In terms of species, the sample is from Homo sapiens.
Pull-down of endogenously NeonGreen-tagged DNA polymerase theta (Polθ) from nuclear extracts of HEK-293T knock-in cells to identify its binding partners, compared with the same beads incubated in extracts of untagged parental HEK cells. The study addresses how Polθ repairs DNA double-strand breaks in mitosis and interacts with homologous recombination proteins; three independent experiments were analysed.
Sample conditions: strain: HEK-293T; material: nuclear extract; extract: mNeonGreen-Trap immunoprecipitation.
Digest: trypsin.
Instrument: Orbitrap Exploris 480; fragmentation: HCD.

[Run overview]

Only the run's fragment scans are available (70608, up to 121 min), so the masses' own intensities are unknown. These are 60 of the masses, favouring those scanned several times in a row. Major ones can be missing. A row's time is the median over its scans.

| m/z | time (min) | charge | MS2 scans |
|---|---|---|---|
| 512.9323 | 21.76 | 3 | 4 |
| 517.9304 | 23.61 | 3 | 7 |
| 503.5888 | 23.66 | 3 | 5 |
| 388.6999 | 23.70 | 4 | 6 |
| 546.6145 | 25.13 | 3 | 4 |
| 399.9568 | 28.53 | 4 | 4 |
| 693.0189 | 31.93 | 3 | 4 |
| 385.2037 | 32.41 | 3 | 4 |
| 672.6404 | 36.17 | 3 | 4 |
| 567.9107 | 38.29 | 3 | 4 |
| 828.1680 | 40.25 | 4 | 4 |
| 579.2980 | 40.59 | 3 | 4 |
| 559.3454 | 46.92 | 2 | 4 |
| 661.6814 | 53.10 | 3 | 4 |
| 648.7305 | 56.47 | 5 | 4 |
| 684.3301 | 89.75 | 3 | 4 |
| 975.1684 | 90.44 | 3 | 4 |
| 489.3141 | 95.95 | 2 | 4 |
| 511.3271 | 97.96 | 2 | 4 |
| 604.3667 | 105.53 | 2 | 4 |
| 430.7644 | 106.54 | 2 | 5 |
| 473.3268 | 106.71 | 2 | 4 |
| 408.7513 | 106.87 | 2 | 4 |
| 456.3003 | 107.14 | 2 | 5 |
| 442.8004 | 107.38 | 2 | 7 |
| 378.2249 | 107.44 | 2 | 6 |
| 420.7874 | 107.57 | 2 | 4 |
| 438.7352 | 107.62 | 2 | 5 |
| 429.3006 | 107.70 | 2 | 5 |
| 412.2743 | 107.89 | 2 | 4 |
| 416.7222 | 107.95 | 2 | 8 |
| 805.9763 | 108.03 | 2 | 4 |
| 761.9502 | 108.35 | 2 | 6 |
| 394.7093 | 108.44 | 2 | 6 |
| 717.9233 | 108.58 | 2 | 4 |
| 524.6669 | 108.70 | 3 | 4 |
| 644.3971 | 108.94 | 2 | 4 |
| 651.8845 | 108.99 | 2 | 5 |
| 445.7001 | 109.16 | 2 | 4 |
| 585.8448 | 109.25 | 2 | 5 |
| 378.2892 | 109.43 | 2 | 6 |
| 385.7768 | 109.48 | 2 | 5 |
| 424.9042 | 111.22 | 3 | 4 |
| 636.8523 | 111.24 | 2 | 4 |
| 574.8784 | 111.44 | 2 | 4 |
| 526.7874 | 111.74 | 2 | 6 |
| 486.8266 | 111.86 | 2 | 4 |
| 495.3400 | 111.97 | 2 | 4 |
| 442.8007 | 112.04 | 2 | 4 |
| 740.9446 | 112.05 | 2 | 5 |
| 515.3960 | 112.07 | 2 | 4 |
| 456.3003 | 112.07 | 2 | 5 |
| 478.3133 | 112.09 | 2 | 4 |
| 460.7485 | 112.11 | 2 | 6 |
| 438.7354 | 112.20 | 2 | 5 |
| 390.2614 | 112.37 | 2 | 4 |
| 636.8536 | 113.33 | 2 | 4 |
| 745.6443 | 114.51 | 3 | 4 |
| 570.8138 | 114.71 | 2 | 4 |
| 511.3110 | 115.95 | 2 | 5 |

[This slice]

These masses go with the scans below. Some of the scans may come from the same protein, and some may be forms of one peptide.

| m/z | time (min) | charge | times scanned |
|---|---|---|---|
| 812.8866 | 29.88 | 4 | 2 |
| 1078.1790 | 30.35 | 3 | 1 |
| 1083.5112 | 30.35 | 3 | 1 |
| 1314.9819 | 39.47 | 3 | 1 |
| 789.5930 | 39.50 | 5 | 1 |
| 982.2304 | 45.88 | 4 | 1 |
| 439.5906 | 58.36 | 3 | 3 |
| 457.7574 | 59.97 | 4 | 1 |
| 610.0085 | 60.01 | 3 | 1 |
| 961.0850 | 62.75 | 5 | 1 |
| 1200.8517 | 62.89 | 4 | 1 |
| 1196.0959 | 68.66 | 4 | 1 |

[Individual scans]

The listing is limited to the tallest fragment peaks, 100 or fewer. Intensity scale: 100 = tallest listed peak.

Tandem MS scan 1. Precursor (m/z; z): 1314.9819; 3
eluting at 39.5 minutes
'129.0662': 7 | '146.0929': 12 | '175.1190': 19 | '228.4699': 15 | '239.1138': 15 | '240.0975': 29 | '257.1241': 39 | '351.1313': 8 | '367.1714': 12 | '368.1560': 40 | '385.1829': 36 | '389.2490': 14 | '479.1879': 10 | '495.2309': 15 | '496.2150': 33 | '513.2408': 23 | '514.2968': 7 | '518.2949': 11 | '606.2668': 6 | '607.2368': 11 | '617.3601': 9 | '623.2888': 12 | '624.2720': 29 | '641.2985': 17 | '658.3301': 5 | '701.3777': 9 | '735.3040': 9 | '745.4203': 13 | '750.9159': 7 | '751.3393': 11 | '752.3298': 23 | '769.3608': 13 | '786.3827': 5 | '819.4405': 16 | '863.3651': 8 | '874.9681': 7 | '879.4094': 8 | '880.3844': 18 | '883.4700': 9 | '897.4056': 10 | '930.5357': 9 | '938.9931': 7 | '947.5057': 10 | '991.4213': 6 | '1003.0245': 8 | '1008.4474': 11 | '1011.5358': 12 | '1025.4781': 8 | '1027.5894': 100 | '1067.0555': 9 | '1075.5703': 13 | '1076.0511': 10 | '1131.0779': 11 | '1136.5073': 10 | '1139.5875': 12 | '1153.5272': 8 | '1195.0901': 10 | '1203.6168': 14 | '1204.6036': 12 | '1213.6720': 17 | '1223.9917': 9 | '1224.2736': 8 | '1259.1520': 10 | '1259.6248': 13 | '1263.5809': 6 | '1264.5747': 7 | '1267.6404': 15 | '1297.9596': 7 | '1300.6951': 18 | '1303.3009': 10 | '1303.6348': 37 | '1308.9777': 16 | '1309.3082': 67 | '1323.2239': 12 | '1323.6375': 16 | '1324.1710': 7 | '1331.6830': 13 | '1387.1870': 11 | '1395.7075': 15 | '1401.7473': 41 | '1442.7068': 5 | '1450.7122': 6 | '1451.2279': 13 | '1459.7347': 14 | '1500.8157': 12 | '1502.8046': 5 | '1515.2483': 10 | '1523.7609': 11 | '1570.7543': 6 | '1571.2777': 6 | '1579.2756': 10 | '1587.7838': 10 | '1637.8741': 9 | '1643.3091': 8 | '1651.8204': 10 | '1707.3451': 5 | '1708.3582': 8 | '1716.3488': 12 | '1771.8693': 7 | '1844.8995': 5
Leading candidate: QQQQQQQQQQQQQQQQQQHVTSWPGKQVETLR (firm, 99%)
Fragment ions: {"1027.5894": "y9", "1309.3082": "parent-NH3^3", "1401.7473": "y12", "368.1560": "b3-NH3", "257.1241": "b2", "385.1829": "b3", "496.2150": "b4-NH3", "240.0975": "b2-NH3", "624.2720": "b5-NH3", "513.2408": "b4", "752.3298": "b6-NH3", "175.1190": "y1", "880.3844": "b7-NH3", "1300.6951": "y11", "641.2985": "b5", "1213.6720": "y10", "1308.9777": "parent-H2O^3", "819.4405": "y14^2", "1267.6404": "y21^2", "239.1138": "b2-H2O", "495.2309": "b4-H2O", "1395.7075": "y23^2", "1203.6168": "y20^2", "389.2490": "y3", "1459.7347": "y24^2", "745.4203": "y6", "1075.5703": "y18^2", "769.3608": "b6", "1451.2279": "y24-NH3^2", "1331.6830": "y22^2", "1500.8157": "y13", "367.1714": "b3-H2O", "1011.5358": "y17^2", "1139.5875": "y19^2", "623.2888": "b5-H2O", "1008.4474": "b8-NH3", "518.2949": "y4", "751.3393": "b6-H2O", "1387.1870": "y23-NH3^2", "1523.7609": "y25^2", "1131.0779": "y19-NH3^2", "1195.0901": "y20-NH3^2", "1136.5073": "b9-NH3", "1587.7838": "y26^2", "1651.8204": "y27^2", "1515.2483": "y25-NH3^2", "1579.2756": "y26-NH3^2", "947.5057": "y16^2", "1637.8741": "y14", "930.5357": "y8", "617.3601": "y5", "701.3777": "y12^2", "883.4700": "y15^2", "1067.0555": "y18-NH3^2", "1643.3091": "y27-NH3^2", "879.4094": "b7-H2O", "1025.4781": "b8", "1003.0245": "y17-NH3^2", "1153.5272": "b9", "514.2968": "y9^2", "750.9159": "y13^2", "1264.5747": "b10-NH3", "938.9931": "y16-NH3^2", "1450.7122": "y24-H2O^2", "1263.5809": "b10-H2O", "1707.3451": "y28-NH3^2"}

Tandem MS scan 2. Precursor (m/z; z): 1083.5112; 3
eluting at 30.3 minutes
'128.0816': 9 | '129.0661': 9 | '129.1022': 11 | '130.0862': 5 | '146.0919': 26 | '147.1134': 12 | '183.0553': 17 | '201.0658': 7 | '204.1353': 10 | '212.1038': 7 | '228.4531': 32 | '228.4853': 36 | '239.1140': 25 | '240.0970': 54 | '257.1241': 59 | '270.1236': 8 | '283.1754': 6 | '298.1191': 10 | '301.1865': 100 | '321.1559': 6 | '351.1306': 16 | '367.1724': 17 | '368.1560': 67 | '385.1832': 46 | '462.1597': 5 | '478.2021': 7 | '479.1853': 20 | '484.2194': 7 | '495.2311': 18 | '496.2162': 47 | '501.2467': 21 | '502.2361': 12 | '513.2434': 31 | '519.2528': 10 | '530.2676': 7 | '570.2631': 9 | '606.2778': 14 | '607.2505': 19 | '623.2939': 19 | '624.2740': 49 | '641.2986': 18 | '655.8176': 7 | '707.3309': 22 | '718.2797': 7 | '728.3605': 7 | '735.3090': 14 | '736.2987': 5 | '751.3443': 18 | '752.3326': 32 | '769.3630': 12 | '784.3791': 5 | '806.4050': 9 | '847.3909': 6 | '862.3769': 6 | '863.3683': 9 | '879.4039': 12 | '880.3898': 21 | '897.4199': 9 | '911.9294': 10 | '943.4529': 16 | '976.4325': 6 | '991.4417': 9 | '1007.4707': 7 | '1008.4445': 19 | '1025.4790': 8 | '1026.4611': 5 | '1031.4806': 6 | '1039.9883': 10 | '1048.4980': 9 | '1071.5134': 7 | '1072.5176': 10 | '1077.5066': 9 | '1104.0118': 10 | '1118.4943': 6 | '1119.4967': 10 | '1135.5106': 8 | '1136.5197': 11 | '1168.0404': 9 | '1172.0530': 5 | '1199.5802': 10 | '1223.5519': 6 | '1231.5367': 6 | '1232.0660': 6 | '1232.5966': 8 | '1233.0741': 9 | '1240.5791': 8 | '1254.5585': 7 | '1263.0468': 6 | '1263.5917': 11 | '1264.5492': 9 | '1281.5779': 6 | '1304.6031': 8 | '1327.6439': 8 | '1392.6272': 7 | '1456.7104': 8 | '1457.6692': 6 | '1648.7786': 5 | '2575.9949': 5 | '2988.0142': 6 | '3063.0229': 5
Relative to scan 1, the neutral mass is about 694.41 Da lighter. Recurring here: scan 1's b2, b3, b4, b5, b6 and b8. Shifted by that mass: scan 1's y10 to 519.2528 (y4 here), y11 to 606.2778 (y5 here), y12 to 707.3309 (y6 here), y13 to 806.4050 (y7 here), y14 to 943.4529 (y8 here).
Leading candidate: QQQQQQQQQQQQQQQQQQHVTSW(diox)PGK (good, 90%)
Fragment ions: {"301.1865": "y3", "368.1560": "b3-NH3", "257.1241": "b2", "240.0970": "b2-NH3", "624.2740": "b5-NH3", "496.2162": "b4-NH3", "385.1832": "b3", "752.3326": "b6-NH3", "513.2434": "b4", "239.1140": "b2-H2O", "707.3309": "y6", "501.2467": "y4-H2O", "880.3898": "b7-NH3", "1008.4445": "b8-NH3", "623.2939": "b5-H2O", "751.3443": "b6-H2O", "641.2986": "b5", "495.2311": "b4-H2O", "367.1724": "b3-H2O", "943.4529": "y8", "606.2778": "y5", "147.1134": "y1", "502.2361": "y4-NH3", "879.4039": "b7-H2O", "769.3630": "b6", "129.1022": "y1-H2O", "1263.5917": "b10-H2O", "1136.5197": "b9-NH3", "519.2528": "y4", "204.1353": "y2", "1199.5802": "y10", "911.9294": "y15-NH3^2", "1039.9883": "y17-NH3^2", "1104.0118": "y18-NH3^2", "897.4199": "b7", "806.4050": "y7", "1168.0404": "y19-NH3^2", "1048.4980": "y17^2", "1077.5066": "parent-H2O^3", "1264.5492": "b10-NH3", "1240.5791": "y20^2", "1327.6439": "y11", "1304.6031": "y21^2", "1025.4790": "b8", "1135.5106": "b9-H2O", "1392.6272": "b11-NH3", "1071.5134": "y9", "728.3605": "y12^2", "655.8176": "y11-NH3^2", "1007.4707": "b8-H2O", "1281.5779": "b10", "847.3909": "y14-H2O^2", "283.1754": "y3-H2O", "1232.0660": "y20-NH3^2", "130.0862": "y1-NH3"}

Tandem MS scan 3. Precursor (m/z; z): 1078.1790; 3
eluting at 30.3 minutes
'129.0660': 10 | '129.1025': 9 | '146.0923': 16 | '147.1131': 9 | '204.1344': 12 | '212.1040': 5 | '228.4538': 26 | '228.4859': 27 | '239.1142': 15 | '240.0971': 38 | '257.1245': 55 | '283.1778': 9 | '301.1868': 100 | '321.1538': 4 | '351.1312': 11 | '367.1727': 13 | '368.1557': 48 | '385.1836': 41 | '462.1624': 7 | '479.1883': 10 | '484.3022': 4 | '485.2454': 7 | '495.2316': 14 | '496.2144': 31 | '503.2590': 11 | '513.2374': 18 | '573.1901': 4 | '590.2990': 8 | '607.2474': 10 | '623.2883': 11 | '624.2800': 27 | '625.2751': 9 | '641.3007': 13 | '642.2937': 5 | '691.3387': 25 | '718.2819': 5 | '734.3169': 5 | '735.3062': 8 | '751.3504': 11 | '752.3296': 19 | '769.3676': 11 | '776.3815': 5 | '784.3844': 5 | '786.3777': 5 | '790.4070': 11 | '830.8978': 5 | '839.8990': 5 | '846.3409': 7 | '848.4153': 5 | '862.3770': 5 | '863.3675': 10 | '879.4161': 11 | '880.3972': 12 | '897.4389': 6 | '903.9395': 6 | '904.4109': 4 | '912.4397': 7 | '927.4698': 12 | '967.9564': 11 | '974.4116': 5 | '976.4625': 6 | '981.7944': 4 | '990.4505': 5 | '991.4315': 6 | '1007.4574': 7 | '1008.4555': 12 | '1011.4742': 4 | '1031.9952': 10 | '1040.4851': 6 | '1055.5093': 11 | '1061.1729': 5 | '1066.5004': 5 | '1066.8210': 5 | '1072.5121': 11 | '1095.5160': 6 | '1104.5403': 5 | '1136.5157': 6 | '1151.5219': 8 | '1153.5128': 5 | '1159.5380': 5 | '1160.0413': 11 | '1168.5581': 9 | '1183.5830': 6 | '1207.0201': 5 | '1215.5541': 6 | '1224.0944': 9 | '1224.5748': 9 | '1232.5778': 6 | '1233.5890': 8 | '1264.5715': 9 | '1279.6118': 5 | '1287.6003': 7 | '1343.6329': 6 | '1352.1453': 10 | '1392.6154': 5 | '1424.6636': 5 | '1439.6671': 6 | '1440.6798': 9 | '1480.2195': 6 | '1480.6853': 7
Relative to scan 2, the neutral mass is about 16.00 Da lighter. The peaks in common include that scan's b2, b3, b4, b5, b6, y1, y2 and y3. Moved by the same mass: that scan's y4 to 503.2590, y6 to 691.3387, y7 to 790.4070, y8 to 927.4698, y9 to 1055.5093.
Leading candidate: QQQQQQQQQQQQQQQQQQHVTSW(ox)PGK (good, 90%)
Fragment ions: {"301.1868": "y3", "257.1245": "b2", "368.1557": "b3-NH3", "385.1836": "b3", "240.0971": "b2-NH3", "496.2144": "b4-NH3", "624.2800": "b5-NH3", "691.3387": "y6", "752.3296": "b6-NH3", "513.2374": "b4", "239.1142": "b2-H2O", "495.2316": "b4-H2O", "367.1727": "b3-H2O", "641.3007": "b5", "880.3972": "b7-NH3", "927.4698": "y8", "1008.4555": "b8-NH3", "204.1344": "y2", "503.2590": "y4", "1072.5121": "parent-NH3^3", "879.4161": "b7-H2O", "790.4070": "y7", "769.3676": "b6", "1055.5093": "y9", "751.3504": "b6-H2O", "967.9564": "y16-NH3^2", "623.2883": "b5-H2O", "1160.0413": "y19-NH3^2", "1031.9952": "y17-NH3^2", "1352.1453": "y22-NH3^2", "1264.5715": "b10-NH3", "147.1131": "y1", "129.1025": "y1-H2O", "1224.0944": "y20-NH3^2", "283.1778": "y3-H2O", "1168.5581": "y19^2", "590.2990": "y5", "485.2454": "a4", "912.4397": "y15^2", "1287.6003": "y21-H2O^2", "1007.4574": "b8-H2O", "1480.2195": "y24-NH3^2", "976.4625": "y16^2", "1232.5778": "y20^2", "903.9395": "y15-NH3^2", "1136.5157": "b9-NH3", "1040.4851": "y17^2", "1095.5160": "y18-H2O^2", "1183.5830": "y10", "1424.6636": "y23^2", "1159.5380": "y19-H2O^2", "1392.6154": "b11-NH3", "1153.5128": "b9", "839.8990": "y14-NH3^2", "784.3844": "y13^2", "1104.5403": "y18^2", "848.4153": "y14^2"}

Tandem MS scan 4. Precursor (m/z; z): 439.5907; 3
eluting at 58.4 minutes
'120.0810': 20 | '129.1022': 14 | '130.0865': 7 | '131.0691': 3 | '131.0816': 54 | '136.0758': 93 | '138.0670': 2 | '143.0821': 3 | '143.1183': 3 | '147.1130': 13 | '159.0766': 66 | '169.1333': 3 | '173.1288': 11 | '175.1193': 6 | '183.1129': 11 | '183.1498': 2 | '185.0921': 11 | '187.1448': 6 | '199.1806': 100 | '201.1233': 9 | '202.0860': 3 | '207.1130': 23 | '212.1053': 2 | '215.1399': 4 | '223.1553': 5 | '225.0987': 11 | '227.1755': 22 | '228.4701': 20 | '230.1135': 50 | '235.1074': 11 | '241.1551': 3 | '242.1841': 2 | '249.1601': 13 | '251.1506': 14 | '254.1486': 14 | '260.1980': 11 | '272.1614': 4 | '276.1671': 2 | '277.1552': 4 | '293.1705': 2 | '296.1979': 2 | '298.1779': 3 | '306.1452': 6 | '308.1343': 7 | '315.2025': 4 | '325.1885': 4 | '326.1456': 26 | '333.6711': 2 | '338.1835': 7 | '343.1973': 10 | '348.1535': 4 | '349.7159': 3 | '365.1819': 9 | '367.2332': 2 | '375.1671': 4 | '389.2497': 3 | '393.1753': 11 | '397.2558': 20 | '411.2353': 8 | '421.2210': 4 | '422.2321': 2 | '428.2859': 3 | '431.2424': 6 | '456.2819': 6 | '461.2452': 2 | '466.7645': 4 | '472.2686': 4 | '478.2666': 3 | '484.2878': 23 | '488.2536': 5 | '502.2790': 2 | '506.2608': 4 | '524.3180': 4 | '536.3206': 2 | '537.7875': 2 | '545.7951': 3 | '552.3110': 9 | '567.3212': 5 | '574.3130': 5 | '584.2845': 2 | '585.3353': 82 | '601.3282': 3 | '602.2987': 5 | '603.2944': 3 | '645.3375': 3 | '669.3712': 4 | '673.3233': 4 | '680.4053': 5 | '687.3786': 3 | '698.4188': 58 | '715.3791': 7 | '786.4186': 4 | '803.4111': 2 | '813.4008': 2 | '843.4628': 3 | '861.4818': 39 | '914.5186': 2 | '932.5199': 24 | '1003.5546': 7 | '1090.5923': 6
Leading candidate: LLSAAYITSHLK (firm, 99%)
Fragment ions: {"199.1806": "a2", "136.0758": "Y immonium", "585.3353": "y5", "159.0766": "internal-SA", "698.4188": "y6", "131.0816": "internal-SA-CO", "230.1135": "internal-SAA", "861.4818": "y7", "326.1456": "internal-TSH", "932.5199": "y8", "484.2878": "y4", "207.1130": "internal-AY-CO", "227.1755": "b2", "397.2558": "y3", "251.1506": "internal-HL", "254.1486": "internal-LSA-H2O", "129.1022": "y1-H2O", "147.1130": "y1", "249.1601": "internal-YI-CO", "260.1980": "y2", "225.0987": "internal-SH", "173.1288": "internal-LS-CO", "393.1753": "internal-SAAY", "183.1129": "internal-LS-H2O", "235.1074": "internal-AY", "343.1973": "internal-LSAA", "201.1233": "internal-LS", "308.1343": "internal-TSH-H2O", "130.0865": "y1-NH3", "338.1835": "internal-SHL", "1003.5546": "y9", "456.2819": "b5", "187.1448": "internal-IT-CO", "1090.5923": "y10", "306.1452": "internal-AAY", "431.2424": "y7^2", "223.1553": "internal-HL-CO", "680.4053": "y6-H2O", "567.3212": "y5-H2O", "466.7645": "y8^2", "272.1614": "internal-LSA", "277.1552": "internal-YI", "215.1399": "internal-IT", "143.0821": "internal-AA", "843.4628": "y7-H2O", "349.7159": "y6^2", "545.7951": "y10^2", "601.3282": "b6-H2O", "428.2859": "a5", "502.2790": "y9^2", "367.2332": "b4-H2O", "296.1979": "b3-H2O", "242.1841": "y2-H2O", "914.5186": "y8-H2O", "293.1705": "y5^2"}

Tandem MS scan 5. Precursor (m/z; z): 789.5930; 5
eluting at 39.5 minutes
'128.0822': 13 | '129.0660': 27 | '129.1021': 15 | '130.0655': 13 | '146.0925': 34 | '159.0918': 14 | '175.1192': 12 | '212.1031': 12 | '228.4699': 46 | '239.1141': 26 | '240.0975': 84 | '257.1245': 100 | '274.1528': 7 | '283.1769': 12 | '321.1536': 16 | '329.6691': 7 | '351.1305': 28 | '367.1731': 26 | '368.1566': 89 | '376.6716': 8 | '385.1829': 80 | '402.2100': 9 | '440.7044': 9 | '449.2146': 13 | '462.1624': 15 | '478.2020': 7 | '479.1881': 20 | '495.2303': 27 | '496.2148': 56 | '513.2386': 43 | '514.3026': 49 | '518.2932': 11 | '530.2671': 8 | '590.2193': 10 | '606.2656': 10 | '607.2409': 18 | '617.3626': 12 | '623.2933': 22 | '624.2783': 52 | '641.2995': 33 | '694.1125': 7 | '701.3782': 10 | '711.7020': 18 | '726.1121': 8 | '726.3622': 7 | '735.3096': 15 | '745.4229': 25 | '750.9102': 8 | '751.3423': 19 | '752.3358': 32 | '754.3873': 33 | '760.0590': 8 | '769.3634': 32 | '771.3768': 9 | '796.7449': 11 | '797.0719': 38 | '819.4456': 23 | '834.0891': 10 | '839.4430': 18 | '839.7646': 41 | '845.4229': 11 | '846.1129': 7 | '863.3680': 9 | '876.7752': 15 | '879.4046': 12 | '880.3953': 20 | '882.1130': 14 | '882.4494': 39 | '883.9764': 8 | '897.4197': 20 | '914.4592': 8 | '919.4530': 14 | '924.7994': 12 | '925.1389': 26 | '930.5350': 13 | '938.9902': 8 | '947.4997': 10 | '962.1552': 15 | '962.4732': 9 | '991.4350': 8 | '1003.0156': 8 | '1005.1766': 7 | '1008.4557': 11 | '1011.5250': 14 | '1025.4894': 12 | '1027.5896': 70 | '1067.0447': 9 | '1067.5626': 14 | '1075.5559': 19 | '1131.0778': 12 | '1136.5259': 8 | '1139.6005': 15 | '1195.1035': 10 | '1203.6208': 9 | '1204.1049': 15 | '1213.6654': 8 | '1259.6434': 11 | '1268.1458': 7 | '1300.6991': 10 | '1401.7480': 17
Leading candidate: QQQQQQQQQQQQQQQQQQHVTSWPGKQVETLR at M+1 (good, 95%)
Fragment ions: {"257.1245": "b2", "368.1566": "b3-NH3", "240.0975": "b2-NH3", "385.1829": "b3", "1027.5896": "y9", "496.2148": "b4-NH3", "624.2783": "b5-NH3", "514.3026": "y9^2", "513.2386": "b4", "641.2995": "b5", "769.3634": "b6", "752.3358": "b6-NH3", "495.2303": "b4-H2O", "367.1731": "b3-H2O", "239.1141": "b2-H2O", "745.4229": "y6", "819.4456": "y14^2", "623.2933": "b5-H2O", "897.4197": "b7", "880.3953": "b7-NH3", "751.3423": "b6-H2O", "1075.5559": "y18^2", "1401.7480": "y12", "1139.6005": "y19^2", "1011.5250": "y17^2", "159.0918": "W immonium", "930.5350": "y8", "175.1192": "y1", "879.4046": "b7-H2O", "283.1769": "internal-PGK", "617.3626": "y5", "1131.0778": "y19-NH3^2", "1025.4894": "b8", "1008.4557": "b8-NH3", "845.4229": "y21^3", "518.2932": "y4", "1300.6991": "y11", "947.4997": "y16^2", "701.3782": "y12^2", "1195.1035": "y20-NH3^2", "1203.6208": "y20^2", "1067.0447": "y18-NH3^2", "1213.6654": "y10", "760.0590": "y19^3", "750.9102": "y13^2", "1003.0156": "y17-NH3^2", "1136.5259": "b9-NH3", "938.9902": "y16-NH3^2"}

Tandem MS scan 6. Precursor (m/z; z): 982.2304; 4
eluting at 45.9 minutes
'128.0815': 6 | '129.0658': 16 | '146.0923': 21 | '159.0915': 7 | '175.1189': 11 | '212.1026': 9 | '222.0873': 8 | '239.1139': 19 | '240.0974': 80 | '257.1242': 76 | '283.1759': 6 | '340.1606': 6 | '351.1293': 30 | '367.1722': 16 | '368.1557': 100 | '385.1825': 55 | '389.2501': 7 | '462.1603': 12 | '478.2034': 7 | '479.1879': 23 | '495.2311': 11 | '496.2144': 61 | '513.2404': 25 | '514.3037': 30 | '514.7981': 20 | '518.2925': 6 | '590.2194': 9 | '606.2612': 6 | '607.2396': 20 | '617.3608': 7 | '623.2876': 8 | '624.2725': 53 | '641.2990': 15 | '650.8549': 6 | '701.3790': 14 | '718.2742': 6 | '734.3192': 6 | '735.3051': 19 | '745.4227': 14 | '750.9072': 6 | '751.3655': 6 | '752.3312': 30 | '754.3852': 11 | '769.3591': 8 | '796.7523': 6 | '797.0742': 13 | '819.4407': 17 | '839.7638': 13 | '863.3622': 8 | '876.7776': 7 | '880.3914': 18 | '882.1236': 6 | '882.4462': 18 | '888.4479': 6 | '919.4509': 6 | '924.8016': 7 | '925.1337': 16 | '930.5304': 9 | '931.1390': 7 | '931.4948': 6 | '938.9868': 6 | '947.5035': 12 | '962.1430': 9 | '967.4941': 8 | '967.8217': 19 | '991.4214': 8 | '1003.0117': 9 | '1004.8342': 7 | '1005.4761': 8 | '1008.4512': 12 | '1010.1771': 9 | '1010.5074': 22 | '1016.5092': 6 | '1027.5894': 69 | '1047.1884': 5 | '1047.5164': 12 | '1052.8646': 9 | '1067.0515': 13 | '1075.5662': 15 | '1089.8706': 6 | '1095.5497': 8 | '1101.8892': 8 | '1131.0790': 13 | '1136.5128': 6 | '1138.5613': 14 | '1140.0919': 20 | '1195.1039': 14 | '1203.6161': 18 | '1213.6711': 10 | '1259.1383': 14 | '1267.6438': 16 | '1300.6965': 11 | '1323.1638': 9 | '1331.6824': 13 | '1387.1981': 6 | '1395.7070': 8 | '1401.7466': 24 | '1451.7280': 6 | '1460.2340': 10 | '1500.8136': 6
Against scan 1, this peptide measures about 17.03 Da lighter. The peaks in common include scan 1's y13^2, y14^2, y16^2, y18^2, y20^2, y21^2, y22^2 and y23^2. Shifted by that mass: that scan's b2 to 240.0974, b3 to 368.1557, b4 to 496.2144, b5 to 624.2725, b6 to 752.3312.
Leading candidate: (pyro)-QQQQQQQQQQQQQQQQQQHVTSWPGKQVETLR (firm, 99%)
Fragment ions: {"368.1557": "b3", "240.0974": "b2", "257.1242": "internal-QQ", "1027.5894": "y9", "496.2144": "b4", "385.1825": "internal-QQQ", "624.2725": "b5", "351.1293": "b3-NH3", "514.3037": "y9^2", "752.3312": "b6", "513.2404": "internal-QQQQ", "1401.7466": "y12", "479.1879": "b4-NH3", "735.3051": "b6-NH3", "880.3914": "b7", "1203.6161": "y20^2", "819.4407": "y14^2", "1267.6438": "y21^2", "1075.5662": "y18^2", "701.3790": "y12^2", "745.4227": "y6", "1195.1039": "y20-NH3^2", "1259.1383": "y21-NH3^2", "1131.0790": "y19-NH3^2", "1067.0515": "y18-NH3^2", "1331.6824": "y22^2", "947.5035": "y16^2", "1008.4512": "b8", "1300.6965": "y11", "175.1189": "y1", "1213.6711": "y10", "212.1026": "a2", "1003.0117": "y17-NH3^2", "1323.1638": "y22-NH3^2", "930.5304": "y8", "991.4214": "b8-NH3", "863.3622": "b7-NH3", "1395.7070": "y23^2", "222.0873": "b2-H2O", "389.2501": "y3", "617.3608": "y5", "478.2034": "b4-H2O", "159.0915": "W immonium", "518.2925": "y4", "1387.1981": "y23-NH3^2", "1136.5128": "b9", "606.2612": "b5-H2O", "1500.8136": "y13", "283.1759": "internal-PGK", "650.8549": "y11^2", "340.1606": "a3", "938.9868": "y16-NH3^2", "750.9072": "y13^2", "734.3192": "b6-H2O"}

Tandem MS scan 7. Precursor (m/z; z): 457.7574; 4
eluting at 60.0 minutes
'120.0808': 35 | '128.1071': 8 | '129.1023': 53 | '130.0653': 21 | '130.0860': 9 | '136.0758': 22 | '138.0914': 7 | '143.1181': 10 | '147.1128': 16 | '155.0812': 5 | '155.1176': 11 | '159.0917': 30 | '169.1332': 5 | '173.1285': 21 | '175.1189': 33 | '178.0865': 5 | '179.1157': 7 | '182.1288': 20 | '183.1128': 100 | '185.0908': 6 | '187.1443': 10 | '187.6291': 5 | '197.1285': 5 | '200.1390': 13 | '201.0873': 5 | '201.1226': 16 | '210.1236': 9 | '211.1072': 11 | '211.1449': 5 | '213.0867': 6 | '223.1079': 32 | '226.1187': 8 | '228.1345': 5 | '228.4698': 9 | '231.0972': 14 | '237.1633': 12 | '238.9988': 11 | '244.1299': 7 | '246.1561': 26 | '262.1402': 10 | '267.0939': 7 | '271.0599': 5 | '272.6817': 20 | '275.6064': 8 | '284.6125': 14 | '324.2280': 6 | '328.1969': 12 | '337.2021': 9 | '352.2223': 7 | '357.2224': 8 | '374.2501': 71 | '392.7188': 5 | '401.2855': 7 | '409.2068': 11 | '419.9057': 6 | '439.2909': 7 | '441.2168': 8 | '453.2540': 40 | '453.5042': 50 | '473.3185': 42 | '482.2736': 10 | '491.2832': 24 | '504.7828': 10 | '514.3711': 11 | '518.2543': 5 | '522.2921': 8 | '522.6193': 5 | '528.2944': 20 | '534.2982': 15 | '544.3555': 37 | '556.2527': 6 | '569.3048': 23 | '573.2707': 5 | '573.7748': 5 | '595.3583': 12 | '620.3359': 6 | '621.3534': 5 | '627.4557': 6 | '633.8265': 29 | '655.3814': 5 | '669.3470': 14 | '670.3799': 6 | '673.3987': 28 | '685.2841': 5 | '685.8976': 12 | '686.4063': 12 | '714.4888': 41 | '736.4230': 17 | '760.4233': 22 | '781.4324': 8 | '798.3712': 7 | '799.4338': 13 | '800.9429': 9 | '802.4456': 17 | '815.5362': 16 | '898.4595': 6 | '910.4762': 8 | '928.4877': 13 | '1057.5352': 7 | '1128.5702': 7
Leading candidate: QVETLRLWEEAVKAR (firm, 99%)
Fragment ions: {"374.2501": "y3", "453.5042": "parent-NH3^4", "473.3185": "y4", "453.2540": "parent-H2O^4", "544.3555": "y5", "175.1189": "y1", "159.0917": "W immonium", "633.8265": "b10-H2O^2", "673.3987": "y6", "246.1561": "y2", "491.2832": "y12^3", "569.3048": "b9-H2O^2", "272.6817": "y5^2", "528.2944": "b13^3", "736.4230": "y12^2", "802.4456": "y7", "534.2982": "y13^3", "669.3470": "b11-H2O^2", "231.0972": "internal-ET", "200.1390": "a2", "237.1633": "y4^2", "328.1969": "y6-H2O^2", "685.8976": "y11^2", "211.1072": "b2-NH3", "504.7828": "b8-H2O^2", "800.9429": "y13^2", "210.1236": "b2-H2O", "337.2021": "y6^2", "357.2224": "y3-NH3", "179.1157": "y3-NH3^2", "419.9057": "y10^3", "213.0867": "internal-ET-H2O", "228.1345": "b2", "392.7188": "y7-H2O^2", "655.3814": "y6-H2O", "201.0873": "internal-EA", "187.6291": "y3^2"}

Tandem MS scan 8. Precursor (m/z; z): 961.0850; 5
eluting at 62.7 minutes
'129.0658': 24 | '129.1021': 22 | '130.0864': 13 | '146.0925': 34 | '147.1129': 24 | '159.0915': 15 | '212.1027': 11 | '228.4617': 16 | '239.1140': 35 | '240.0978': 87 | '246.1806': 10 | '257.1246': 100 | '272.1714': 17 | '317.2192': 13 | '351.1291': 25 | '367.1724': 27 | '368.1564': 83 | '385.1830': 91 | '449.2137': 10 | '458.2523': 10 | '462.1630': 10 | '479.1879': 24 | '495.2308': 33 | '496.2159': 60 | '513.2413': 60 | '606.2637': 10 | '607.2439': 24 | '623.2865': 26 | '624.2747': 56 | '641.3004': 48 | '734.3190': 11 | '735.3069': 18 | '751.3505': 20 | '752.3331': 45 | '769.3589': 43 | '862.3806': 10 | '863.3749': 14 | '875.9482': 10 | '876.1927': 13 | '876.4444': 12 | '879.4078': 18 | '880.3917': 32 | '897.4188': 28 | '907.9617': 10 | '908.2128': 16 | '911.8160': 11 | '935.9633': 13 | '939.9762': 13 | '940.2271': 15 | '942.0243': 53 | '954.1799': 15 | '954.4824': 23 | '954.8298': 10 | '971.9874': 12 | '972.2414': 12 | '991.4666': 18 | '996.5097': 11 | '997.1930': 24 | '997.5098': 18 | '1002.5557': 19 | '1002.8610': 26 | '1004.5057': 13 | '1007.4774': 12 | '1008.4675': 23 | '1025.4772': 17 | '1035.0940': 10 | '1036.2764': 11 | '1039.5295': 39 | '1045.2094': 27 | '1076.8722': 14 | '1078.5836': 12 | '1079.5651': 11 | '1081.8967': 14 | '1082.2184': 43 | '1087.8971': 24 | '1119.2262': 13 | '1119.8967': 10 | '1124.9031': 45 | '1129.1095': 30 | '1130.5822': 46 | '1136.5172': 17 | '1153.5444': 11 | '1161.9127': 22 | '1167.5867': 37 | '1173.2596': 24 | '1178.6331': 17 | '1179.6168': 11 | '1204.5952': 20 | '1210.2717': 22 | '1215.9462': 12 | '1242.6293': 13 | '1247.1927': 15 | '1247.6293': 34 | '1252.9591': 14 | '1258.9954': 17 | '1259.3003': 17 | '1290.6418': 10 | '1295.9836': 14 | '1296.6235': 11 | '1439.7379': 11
Leading candidate: QQQQQQQQQQQQQQQQQQHVTSWPGKQVETLRLWEEAVK at M+3 (good, 95%)
Fragment ions: {"257.1246": "b2", "385.1830": "b3", "240.0978": "b2-NH3", "368.1564": "b3-NH3", "513.2413": "b4", "496.2159": "b4-NH3", "624.2747": "b5-NH3", "942.0243": "y16^2", "641.3004": "b5", "1130.5822": "y28^3", "752.3331": "b6-NH3", "769.3589": "b6", "239.1140": "b2-H2O", "495.2308": "b4-H2O", "880.3917": "b7-NH3", "1129.1095": "y19^2", "897.4188": "b7", "367.1724": "b3-H2O", "1045.2094": "y26^3", "623.2865": "b5-H2O", "1173.2596": "y29^3", "1087.8971": "y27^3", "147.1129": "y1", "129.1021": "y1-H2O", "751.3505": "b6-H2O", "879.4078": "b7-H2O", "1025.4772": "b8", "1178.6331": "y20^2", "1136.5172": "b9-NH3", "159.0915": "W immonium", "130.0864": "y1-NH3", "317.2192": "y3", "1215.9462": "y30^3", "1078.5836": "y18^2", "1153.5444": "b9", "246.1806": "y2"}

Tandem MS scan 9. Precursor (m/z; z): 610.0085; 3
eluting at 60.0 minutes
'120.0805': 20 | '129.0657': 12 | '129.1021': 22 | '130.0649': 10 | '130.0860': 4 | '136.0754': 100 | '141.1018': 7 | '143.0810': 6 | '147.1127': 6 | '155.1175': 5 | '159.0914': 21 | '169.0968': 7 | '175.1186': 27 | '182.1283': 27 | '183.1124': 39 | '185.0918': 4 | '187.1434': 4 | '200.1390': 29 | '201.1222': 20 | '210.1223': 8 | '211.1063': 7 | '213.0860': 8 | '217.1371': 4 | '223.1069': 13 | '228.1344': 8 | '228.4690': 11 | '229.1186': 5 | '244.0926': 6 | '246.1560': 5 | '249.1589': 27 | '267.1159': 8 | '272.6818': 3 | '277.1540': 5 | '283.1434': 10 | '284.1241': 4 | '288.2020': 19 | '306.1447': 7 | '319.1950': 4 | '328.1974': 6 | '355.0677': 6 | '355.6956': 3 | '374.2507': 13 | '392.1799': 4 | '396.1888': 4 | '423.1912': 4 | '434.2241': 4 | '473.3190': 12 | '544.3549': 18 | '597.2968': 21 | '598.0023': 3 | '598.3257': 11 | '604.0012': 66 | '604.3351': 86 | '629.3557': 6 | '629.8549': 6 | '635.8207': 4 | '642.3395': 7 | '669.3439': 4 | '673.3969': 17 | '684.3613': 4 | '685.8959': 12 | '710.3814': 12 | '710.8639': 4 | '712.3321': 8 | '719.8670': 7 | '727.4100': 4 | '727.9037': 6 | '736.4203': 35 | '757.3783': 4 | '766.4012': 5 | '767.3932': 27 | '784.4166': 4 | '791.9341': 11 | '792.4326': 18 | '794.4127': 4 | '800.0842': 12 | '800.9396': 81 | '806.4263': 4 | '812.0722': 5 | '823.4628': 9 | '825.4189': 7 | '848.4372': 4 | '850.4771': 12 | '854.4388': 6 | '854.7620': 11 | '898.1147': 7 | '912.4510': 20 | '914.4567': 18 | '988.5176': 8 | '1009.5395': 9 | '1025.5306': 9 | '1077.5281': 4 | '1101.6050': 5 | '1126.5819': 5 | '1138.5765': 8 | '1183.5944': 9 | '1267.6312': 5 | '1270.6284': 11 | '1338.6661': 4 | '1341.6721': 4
The same neutral mass as scan 7, in a different charge state and at about the same time. Shared peaks include that scan's y3, y4, y5, y5^2, y6, y11^2, y12^2 and y13^2.
Leading candidate: QVETLRLWEEAVKAR (firm, 99%)
Fragment ions: {"604.3351": "parent-NH3^3", "800.9396": "y13^2", "604.0012": "parent-H2O^3", "736.4203": "y12^2", "200.1390": "a2", "175.1186": "y1", "159.0914": "W immonium", "201.1222": "internal-VE-CO", "544.3549": "y5", "792.4326": "y13-NH3^2", "673.3969": "y6", "374.2507": "y3", "685.8959": "y11^2", "710.3814": "b6-NH3", "850.4771": "y14^2", "473.3190": "y4", "791.9341": "b13^2", "1009.5395": "b8-NH3", "823.4628": "b7-NH3", "988.5176": "y8", "210.1223": "b2-H2O", "228.1344": "b2", "1138.5765": "b9-NH3", "211.1063": "b2-NH3", "328.1974": "y6-H2O^2", "629.8549": "y10^2+i", "629.3557": "y10^2", "727.9037": "y12-NH3^2", "246.1560": "y2", "229.1186": "internal-VE", "1101.6050": "y9", "1267.6312": "b10-NH3", "669.3439": "b11-H2O^2", "727.4100": "b6", "1338.6661": "b11-NH3", "355.6956": "b6-NH3^2", "272.6818": "y5^2"}
Likely co-fragmented peptide: LYDPASGTISLDGHDIR, charge 3, m/z 610.64; its peaks: b2 277.1540, y2 288.2020, b3 392.1799, y6 712.3321, y7 825.4189, y8 912.4510, y9 1025.5306, y10 1126.5819, y13 1341.6721

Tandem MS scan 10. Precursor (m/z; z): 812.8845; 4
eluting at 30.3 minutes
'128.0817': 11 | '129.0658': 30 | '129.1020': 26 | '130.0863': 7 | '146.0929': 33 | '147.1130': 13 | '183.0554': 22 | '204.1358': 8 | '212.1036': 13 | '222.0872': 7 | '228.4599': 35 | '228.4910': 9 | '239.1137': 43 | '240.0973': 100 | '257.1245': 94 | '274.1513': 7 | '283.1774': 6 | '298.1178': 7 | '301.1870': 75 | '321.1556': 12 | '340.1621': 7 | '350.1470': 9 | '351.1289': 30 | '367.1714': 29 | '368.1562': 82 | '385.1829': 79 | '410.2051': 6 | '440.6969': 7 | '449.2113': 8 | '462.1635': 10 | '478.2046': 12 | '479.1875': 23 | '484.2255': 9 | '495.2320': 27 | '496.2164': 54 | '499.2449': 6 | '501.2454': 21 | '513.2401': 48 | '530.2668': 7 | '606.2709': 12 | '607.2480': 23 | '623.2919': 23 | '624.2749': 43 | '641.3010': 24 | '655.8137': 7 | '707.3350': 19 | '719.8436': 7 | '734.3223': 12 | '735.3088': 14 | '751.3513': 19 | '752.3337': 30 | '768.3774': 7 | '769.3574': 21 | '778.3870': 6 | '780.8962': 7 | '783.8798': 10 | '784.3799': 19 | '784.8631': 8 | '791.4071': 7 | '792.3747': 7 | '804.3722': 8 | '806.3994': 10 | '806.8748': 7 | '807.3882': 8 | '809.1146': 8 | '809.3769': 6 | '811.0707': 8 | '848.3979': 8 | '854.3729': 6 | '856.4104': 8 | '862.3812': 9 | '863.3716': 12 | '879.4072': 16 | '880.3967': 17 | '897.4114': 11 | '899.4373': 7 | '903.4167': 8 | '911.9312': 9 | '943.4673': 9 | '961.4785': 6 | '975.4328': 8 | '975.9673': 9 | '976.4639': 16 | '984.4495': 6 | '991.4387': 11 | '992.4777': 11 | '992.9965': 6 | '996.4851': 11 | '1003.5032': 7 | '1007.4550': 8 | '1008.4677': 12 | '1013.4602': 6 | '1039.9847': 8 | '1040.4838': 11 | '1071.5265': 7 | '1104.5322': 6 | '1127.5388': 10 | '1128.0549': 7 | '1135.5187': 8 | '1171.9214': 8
The same neutral mass as scan 2, in a different charge state and at about the same time. Recurring here: that scan's b7, y1, y2, y3, y6, y7, y8 and y9.
Leading candidate: QQQQQQQQQQQQQQQQQQHVTSW(diox)PGK (good, 85%)
Fragment ions: {"240.0973": "b2-NH3", "257.1245": "b2", "368.1562": "b3-NH3", "385.1829": "b3", "301.1870": "y3", "496.2164": "b4-NH3", "513.2401": "b4", "239.1137": "b2-H2O", "624.2749": "b5-NH3", "752.3337": "b6-NH3", "367.1714": "b3-H2O", "495.2320": "b4-H2O", "129.1020": "y1-H2O", "641.3010": "b5", "623.2919": "b5-H2O", "501.2454": "y4-H2O", "769.3574": "b6", "751.3513": "b6-H2O", "707.3350": "y6", "880.3967": "b7-NH3", "879.4072": "b7-H2O", "147.1130": "y1", "897.4114": "b7", "1040.4838": "y17-NH3^2+i", "806.3994": "y7", "911.9312": "y15-NH3^2", "943.4673": "y8", "1007.4550": "b8-H2O", "1135.5187": "b9-H2O", "204.1358": "y2", "856.4104": "y14^2", "1039.9847": "y17-NH3^2", "719.8436": "y12-NH3^2", "655.8137": "y11-NH3^2", "130.0863": "y1-NH3", "1071.5265": "y9", "792.3747": "y13^2", "283.1774": "y3-H2O"}

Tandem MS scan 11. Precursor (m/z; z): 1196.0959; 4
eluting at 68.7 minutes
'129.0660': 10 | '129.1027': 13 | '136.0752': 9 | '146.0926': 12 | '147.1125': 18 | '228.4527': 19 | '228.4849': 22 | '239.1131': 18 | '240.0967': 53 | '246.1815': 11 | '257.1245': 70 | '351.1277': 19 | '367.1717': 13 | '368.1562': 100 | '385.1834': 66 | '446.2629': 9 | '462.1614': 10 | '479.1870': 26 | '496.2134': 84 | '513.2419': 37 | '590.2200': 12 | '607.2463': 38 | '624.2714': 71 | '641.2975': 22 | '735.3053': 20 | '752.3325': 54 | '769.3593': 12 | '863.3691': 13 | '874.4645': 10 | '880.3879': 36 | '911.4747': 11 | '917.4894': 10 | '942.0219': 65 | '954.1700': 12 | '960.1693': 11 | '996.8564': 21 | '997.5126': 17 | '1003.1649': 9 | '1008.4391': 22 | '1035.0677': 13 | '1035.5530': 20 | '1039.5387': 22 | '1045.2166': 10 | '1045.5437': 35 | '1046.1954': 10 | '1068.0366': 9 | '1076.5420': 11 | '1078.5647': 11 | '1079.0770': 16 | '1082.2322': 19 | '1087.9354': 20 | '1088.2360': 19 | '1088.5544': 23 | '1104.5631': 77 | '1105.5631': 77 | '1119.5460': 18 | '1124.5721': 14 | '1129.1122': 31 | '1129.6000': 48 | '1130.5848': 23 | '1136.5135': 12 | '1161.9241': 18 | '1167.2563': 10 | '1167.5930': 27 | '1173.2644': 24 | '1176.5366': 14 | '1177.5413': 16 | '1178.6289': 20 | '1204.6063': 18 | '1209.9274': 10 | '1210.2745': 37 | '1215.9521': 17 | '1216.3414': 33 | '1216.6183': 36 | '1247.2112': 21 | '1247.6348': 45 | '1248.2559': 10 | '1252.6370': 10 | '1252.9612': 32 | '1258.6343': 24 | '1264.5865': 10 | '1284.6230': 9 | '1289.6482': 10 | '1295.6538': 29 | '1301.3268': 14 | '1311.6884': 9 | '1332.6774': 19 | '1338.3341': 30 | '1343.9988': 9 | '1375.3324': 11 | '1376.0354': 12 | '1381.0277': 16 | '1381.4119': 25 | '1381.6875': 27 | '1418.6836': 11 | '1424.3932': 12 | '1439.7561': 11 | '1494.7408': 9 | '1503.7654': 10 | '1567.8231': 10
Compared with scan 6, this peptide measures about 855.46 Da heavier. Shared peaks include that scan's b2, b3, b4, b5, b6, b7, b8 and b9. Shifted by that mass, divided by the ion's charge: scan 6's y9^2 to 942.0219 (y16^2 here), y11^2 to 1078.5647 (y18^2 here), y12^2 to 1129.1122 (y19^2 here), y13^2 to 1178.6289 (y20^2 here).
Leading candidate: (pyro)-QQQQQQQQQQQQQQQQQQHVTSWPGKQVETLRLWEEAVK (firm, 99%)
Fragment ions: {"368.1562": "b3", "496.2134": "b4", "624.2714": "b5", "385.1834": "internal-QQQ", "942.0219": "y16^2", "752.3325": "b6", "240.0967": "b2", "607.2463": "b5-NH3", "513.2419": "internal-QQQQ", "880.3879": "b7", "1045.5437": "y26^3+i", "1129.1122": "y19^2", "479.1870": "b4-NH3", "1258.6343": "y31^3", "1173.2644": "y29^3", "1130.5848": "y28^3", "1008.4391": "b8", "1178.6289": "y20^2", "735.3053": "b6-NH3", "351.1277": "b3-NH3", "147.1125": "y1", "1215.9521": "y30^3", "1301.3268": "y32^3", "129.1027": "y1-H2O", "1035.0677": "y17^2", "863.3691": "b7-NH3", "1136.5135": "b9", "1078.5647": "y18^2", "246.1815": "y2", "1045.2166": "y26^3", "874.4645": "y7", "1264.5865": "b10", "1343.9988": "y33^3", "446.2629": "y4", "1494.7408": "y25-NH3^2"}

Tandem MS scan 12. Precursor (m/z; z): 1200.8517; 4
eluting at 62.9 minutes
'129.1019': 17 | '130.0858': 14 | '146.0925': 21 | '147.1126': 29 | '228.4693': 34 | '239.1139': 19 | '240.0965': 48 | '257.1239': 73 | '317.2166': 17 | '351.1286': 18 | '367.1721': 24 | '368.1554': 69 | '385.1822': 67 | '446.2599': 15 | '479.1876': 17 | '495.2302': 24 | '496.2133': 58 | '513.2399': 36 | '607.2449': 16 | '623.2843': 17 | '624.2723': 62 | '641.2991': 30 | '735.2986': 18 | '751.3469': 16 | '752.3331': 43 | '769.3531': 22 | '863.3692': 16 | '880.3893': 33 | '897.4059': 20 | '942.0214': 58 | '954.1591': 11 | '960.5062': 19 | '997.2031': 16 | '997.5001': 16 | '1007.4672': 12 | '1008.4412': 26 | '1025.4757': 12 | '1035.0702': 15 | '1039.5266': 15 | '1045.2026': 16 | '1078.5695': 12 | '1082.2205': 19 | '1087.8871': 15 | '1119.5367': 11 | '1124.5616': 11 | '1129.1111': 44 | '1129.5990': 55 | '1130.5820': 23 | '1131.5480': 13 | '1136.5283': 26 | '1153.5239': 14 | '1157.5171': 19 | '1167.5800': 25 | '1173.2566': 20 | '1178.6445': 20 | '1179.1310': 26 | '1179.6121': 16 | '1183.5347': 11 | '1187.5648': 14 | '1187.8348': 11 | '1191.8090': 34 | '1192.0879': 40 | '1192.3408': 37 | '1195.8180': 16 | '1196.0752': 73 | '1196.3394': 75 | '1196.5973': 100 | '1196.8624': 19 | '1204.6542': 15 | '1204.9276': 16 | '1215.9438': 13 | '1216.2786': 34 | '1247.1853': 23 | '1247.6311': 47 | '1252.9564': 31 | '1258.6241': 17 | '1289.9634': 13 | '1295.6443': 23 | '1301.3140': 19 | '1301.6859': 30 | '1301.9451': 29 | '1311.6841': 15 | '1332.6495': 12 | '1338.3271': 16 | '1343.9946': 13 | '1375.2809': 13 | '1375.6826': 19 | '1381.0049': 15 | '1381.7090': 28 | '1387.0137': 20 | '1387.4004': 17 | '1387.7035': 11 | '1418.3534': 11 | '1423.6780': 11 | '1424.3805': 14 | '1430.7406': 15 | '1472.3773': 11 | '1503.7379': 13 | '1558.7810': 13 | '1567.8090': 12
Leading candidate: QQQQQQQQQQQQQQQQQQHVTSWPGKQVETLRLWEEAVK at M+2 (fair, 75%) or QQQQQQQQQQQQQQQQQQ(deam)HVTSWPGKQVETLRLWEEAVK at M+1 (speculative, 10%)
Fragment ions (first sequence): {"1196.0752": "parent-NH3^4", "257.1239": "b2", "368.1554": "b3-NH3", "385.1822": "b3", "624.2723": "b5-NH3", "496.2133": "b4-NH3", "942.0214": "y16^2", "240.0965": "b2-NH3", "1129.1111": "y19^2", "752.3331": "b6-NH3", "513.2399": "b4", "1216.2786": "y30^3+i", "880.3893": "b7-NH3", "641.2991": "b5", "147.1126": "y1", "1136.5283": "b9-NH3", "1008.4412": "b8-NH3", "367.1721": "b3-H2O", "495.2302": "b4-H2O", "1247.1853": "y21^2", "1130.5820": "y28^3", "769.3531": "b6", "1178.6445": "y20^2", "897.4059": "b7", "1173.2566": "y29^3", "239.1139": "b2-H2O", "1301.3140": "y32^3", "129.1019": "y1-H2O", "1258.6241": "y31^3", "317.2166": "y3", "623.2843": "b5-H2O", "751.3469": "b6-H2O", "1045.2026": "y26^3", "1430.7406": "y24-NH3^2", "446.2599": "y4", "1035.0702": "y17^2", "1087.8871": "y27^3", "1153.5239": "b9", "130.0858": "y1-NH3", "1215.9438": "y30^3", "1558.7810": "y26-NH3^2", "1343.9946": "y33^3", "1007.4672": "b8-H2O", "1078.5695": "y18^2", "1025.4757": "b8"}

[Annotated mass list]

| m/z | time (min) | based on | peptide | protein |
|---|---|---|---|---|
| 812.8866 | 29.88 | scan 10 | QQQQQQQQQQQQQQQQQQHVTSW(diox)PGK | VEZF1 |
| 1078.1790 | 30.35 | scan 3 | QQQQQQQQQQQQQQQQQQHVTSW(ox)PGK | VEZF1 |
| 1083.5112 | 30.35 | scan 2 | QQQQQQQQQQQQQQQQQQHVTSW(diox)PGK | VEZF1 |
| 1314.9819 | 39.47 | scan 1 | QQQQQQQQQQQQQQQQQQHVTSWPGKQVETLR | VEZF1 |
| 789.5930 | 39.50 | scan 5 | QQQQQQQQQQQQQQQQQQHVTSWPGKQVETLR at M+1 | VEZF1 |
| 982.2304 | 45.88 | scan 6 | (pyro)-QQQQQQQQQQQQQQQQQQHVTSWPGKQVETLR | VEZF1 |
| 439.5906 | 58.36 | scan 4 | LLSAAYITSHLK | VEZF1 |
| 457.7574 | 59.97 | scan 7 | QVETLRLWEEAVKAR | VEZF1 |
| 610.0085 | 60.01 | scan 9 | QVETLRLWEEAVKAR | VEZF1 |
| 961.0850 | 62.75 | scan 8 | QQQQQQQQQQQQQQQQQQHVTSWPGKQVETLRLWEEAVK at M+3 | VEZF1 |
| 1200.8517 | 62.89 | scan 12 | QQQQQQQQQQQQQQQQQQHVTSWPGKQVETLRLWEEAVK at M+2 (uncertain) | VEZF1 |
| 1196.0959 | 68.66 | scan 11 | (pyro)-QQQQQQQQQQQQQQQQQQHVTSWPGKQVETLRLWEEAVK | VEZF1 |

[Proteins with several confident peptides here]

- Scans 1, 2, 3, 4, 5, 6, 7, 8, 9, 10, 11 and 12: 5 peptides of Vascular endothelial zinc finger 1 (VEZF1, Q14119). These scans cover residues 295-306 and 337-377 of its 521 residues.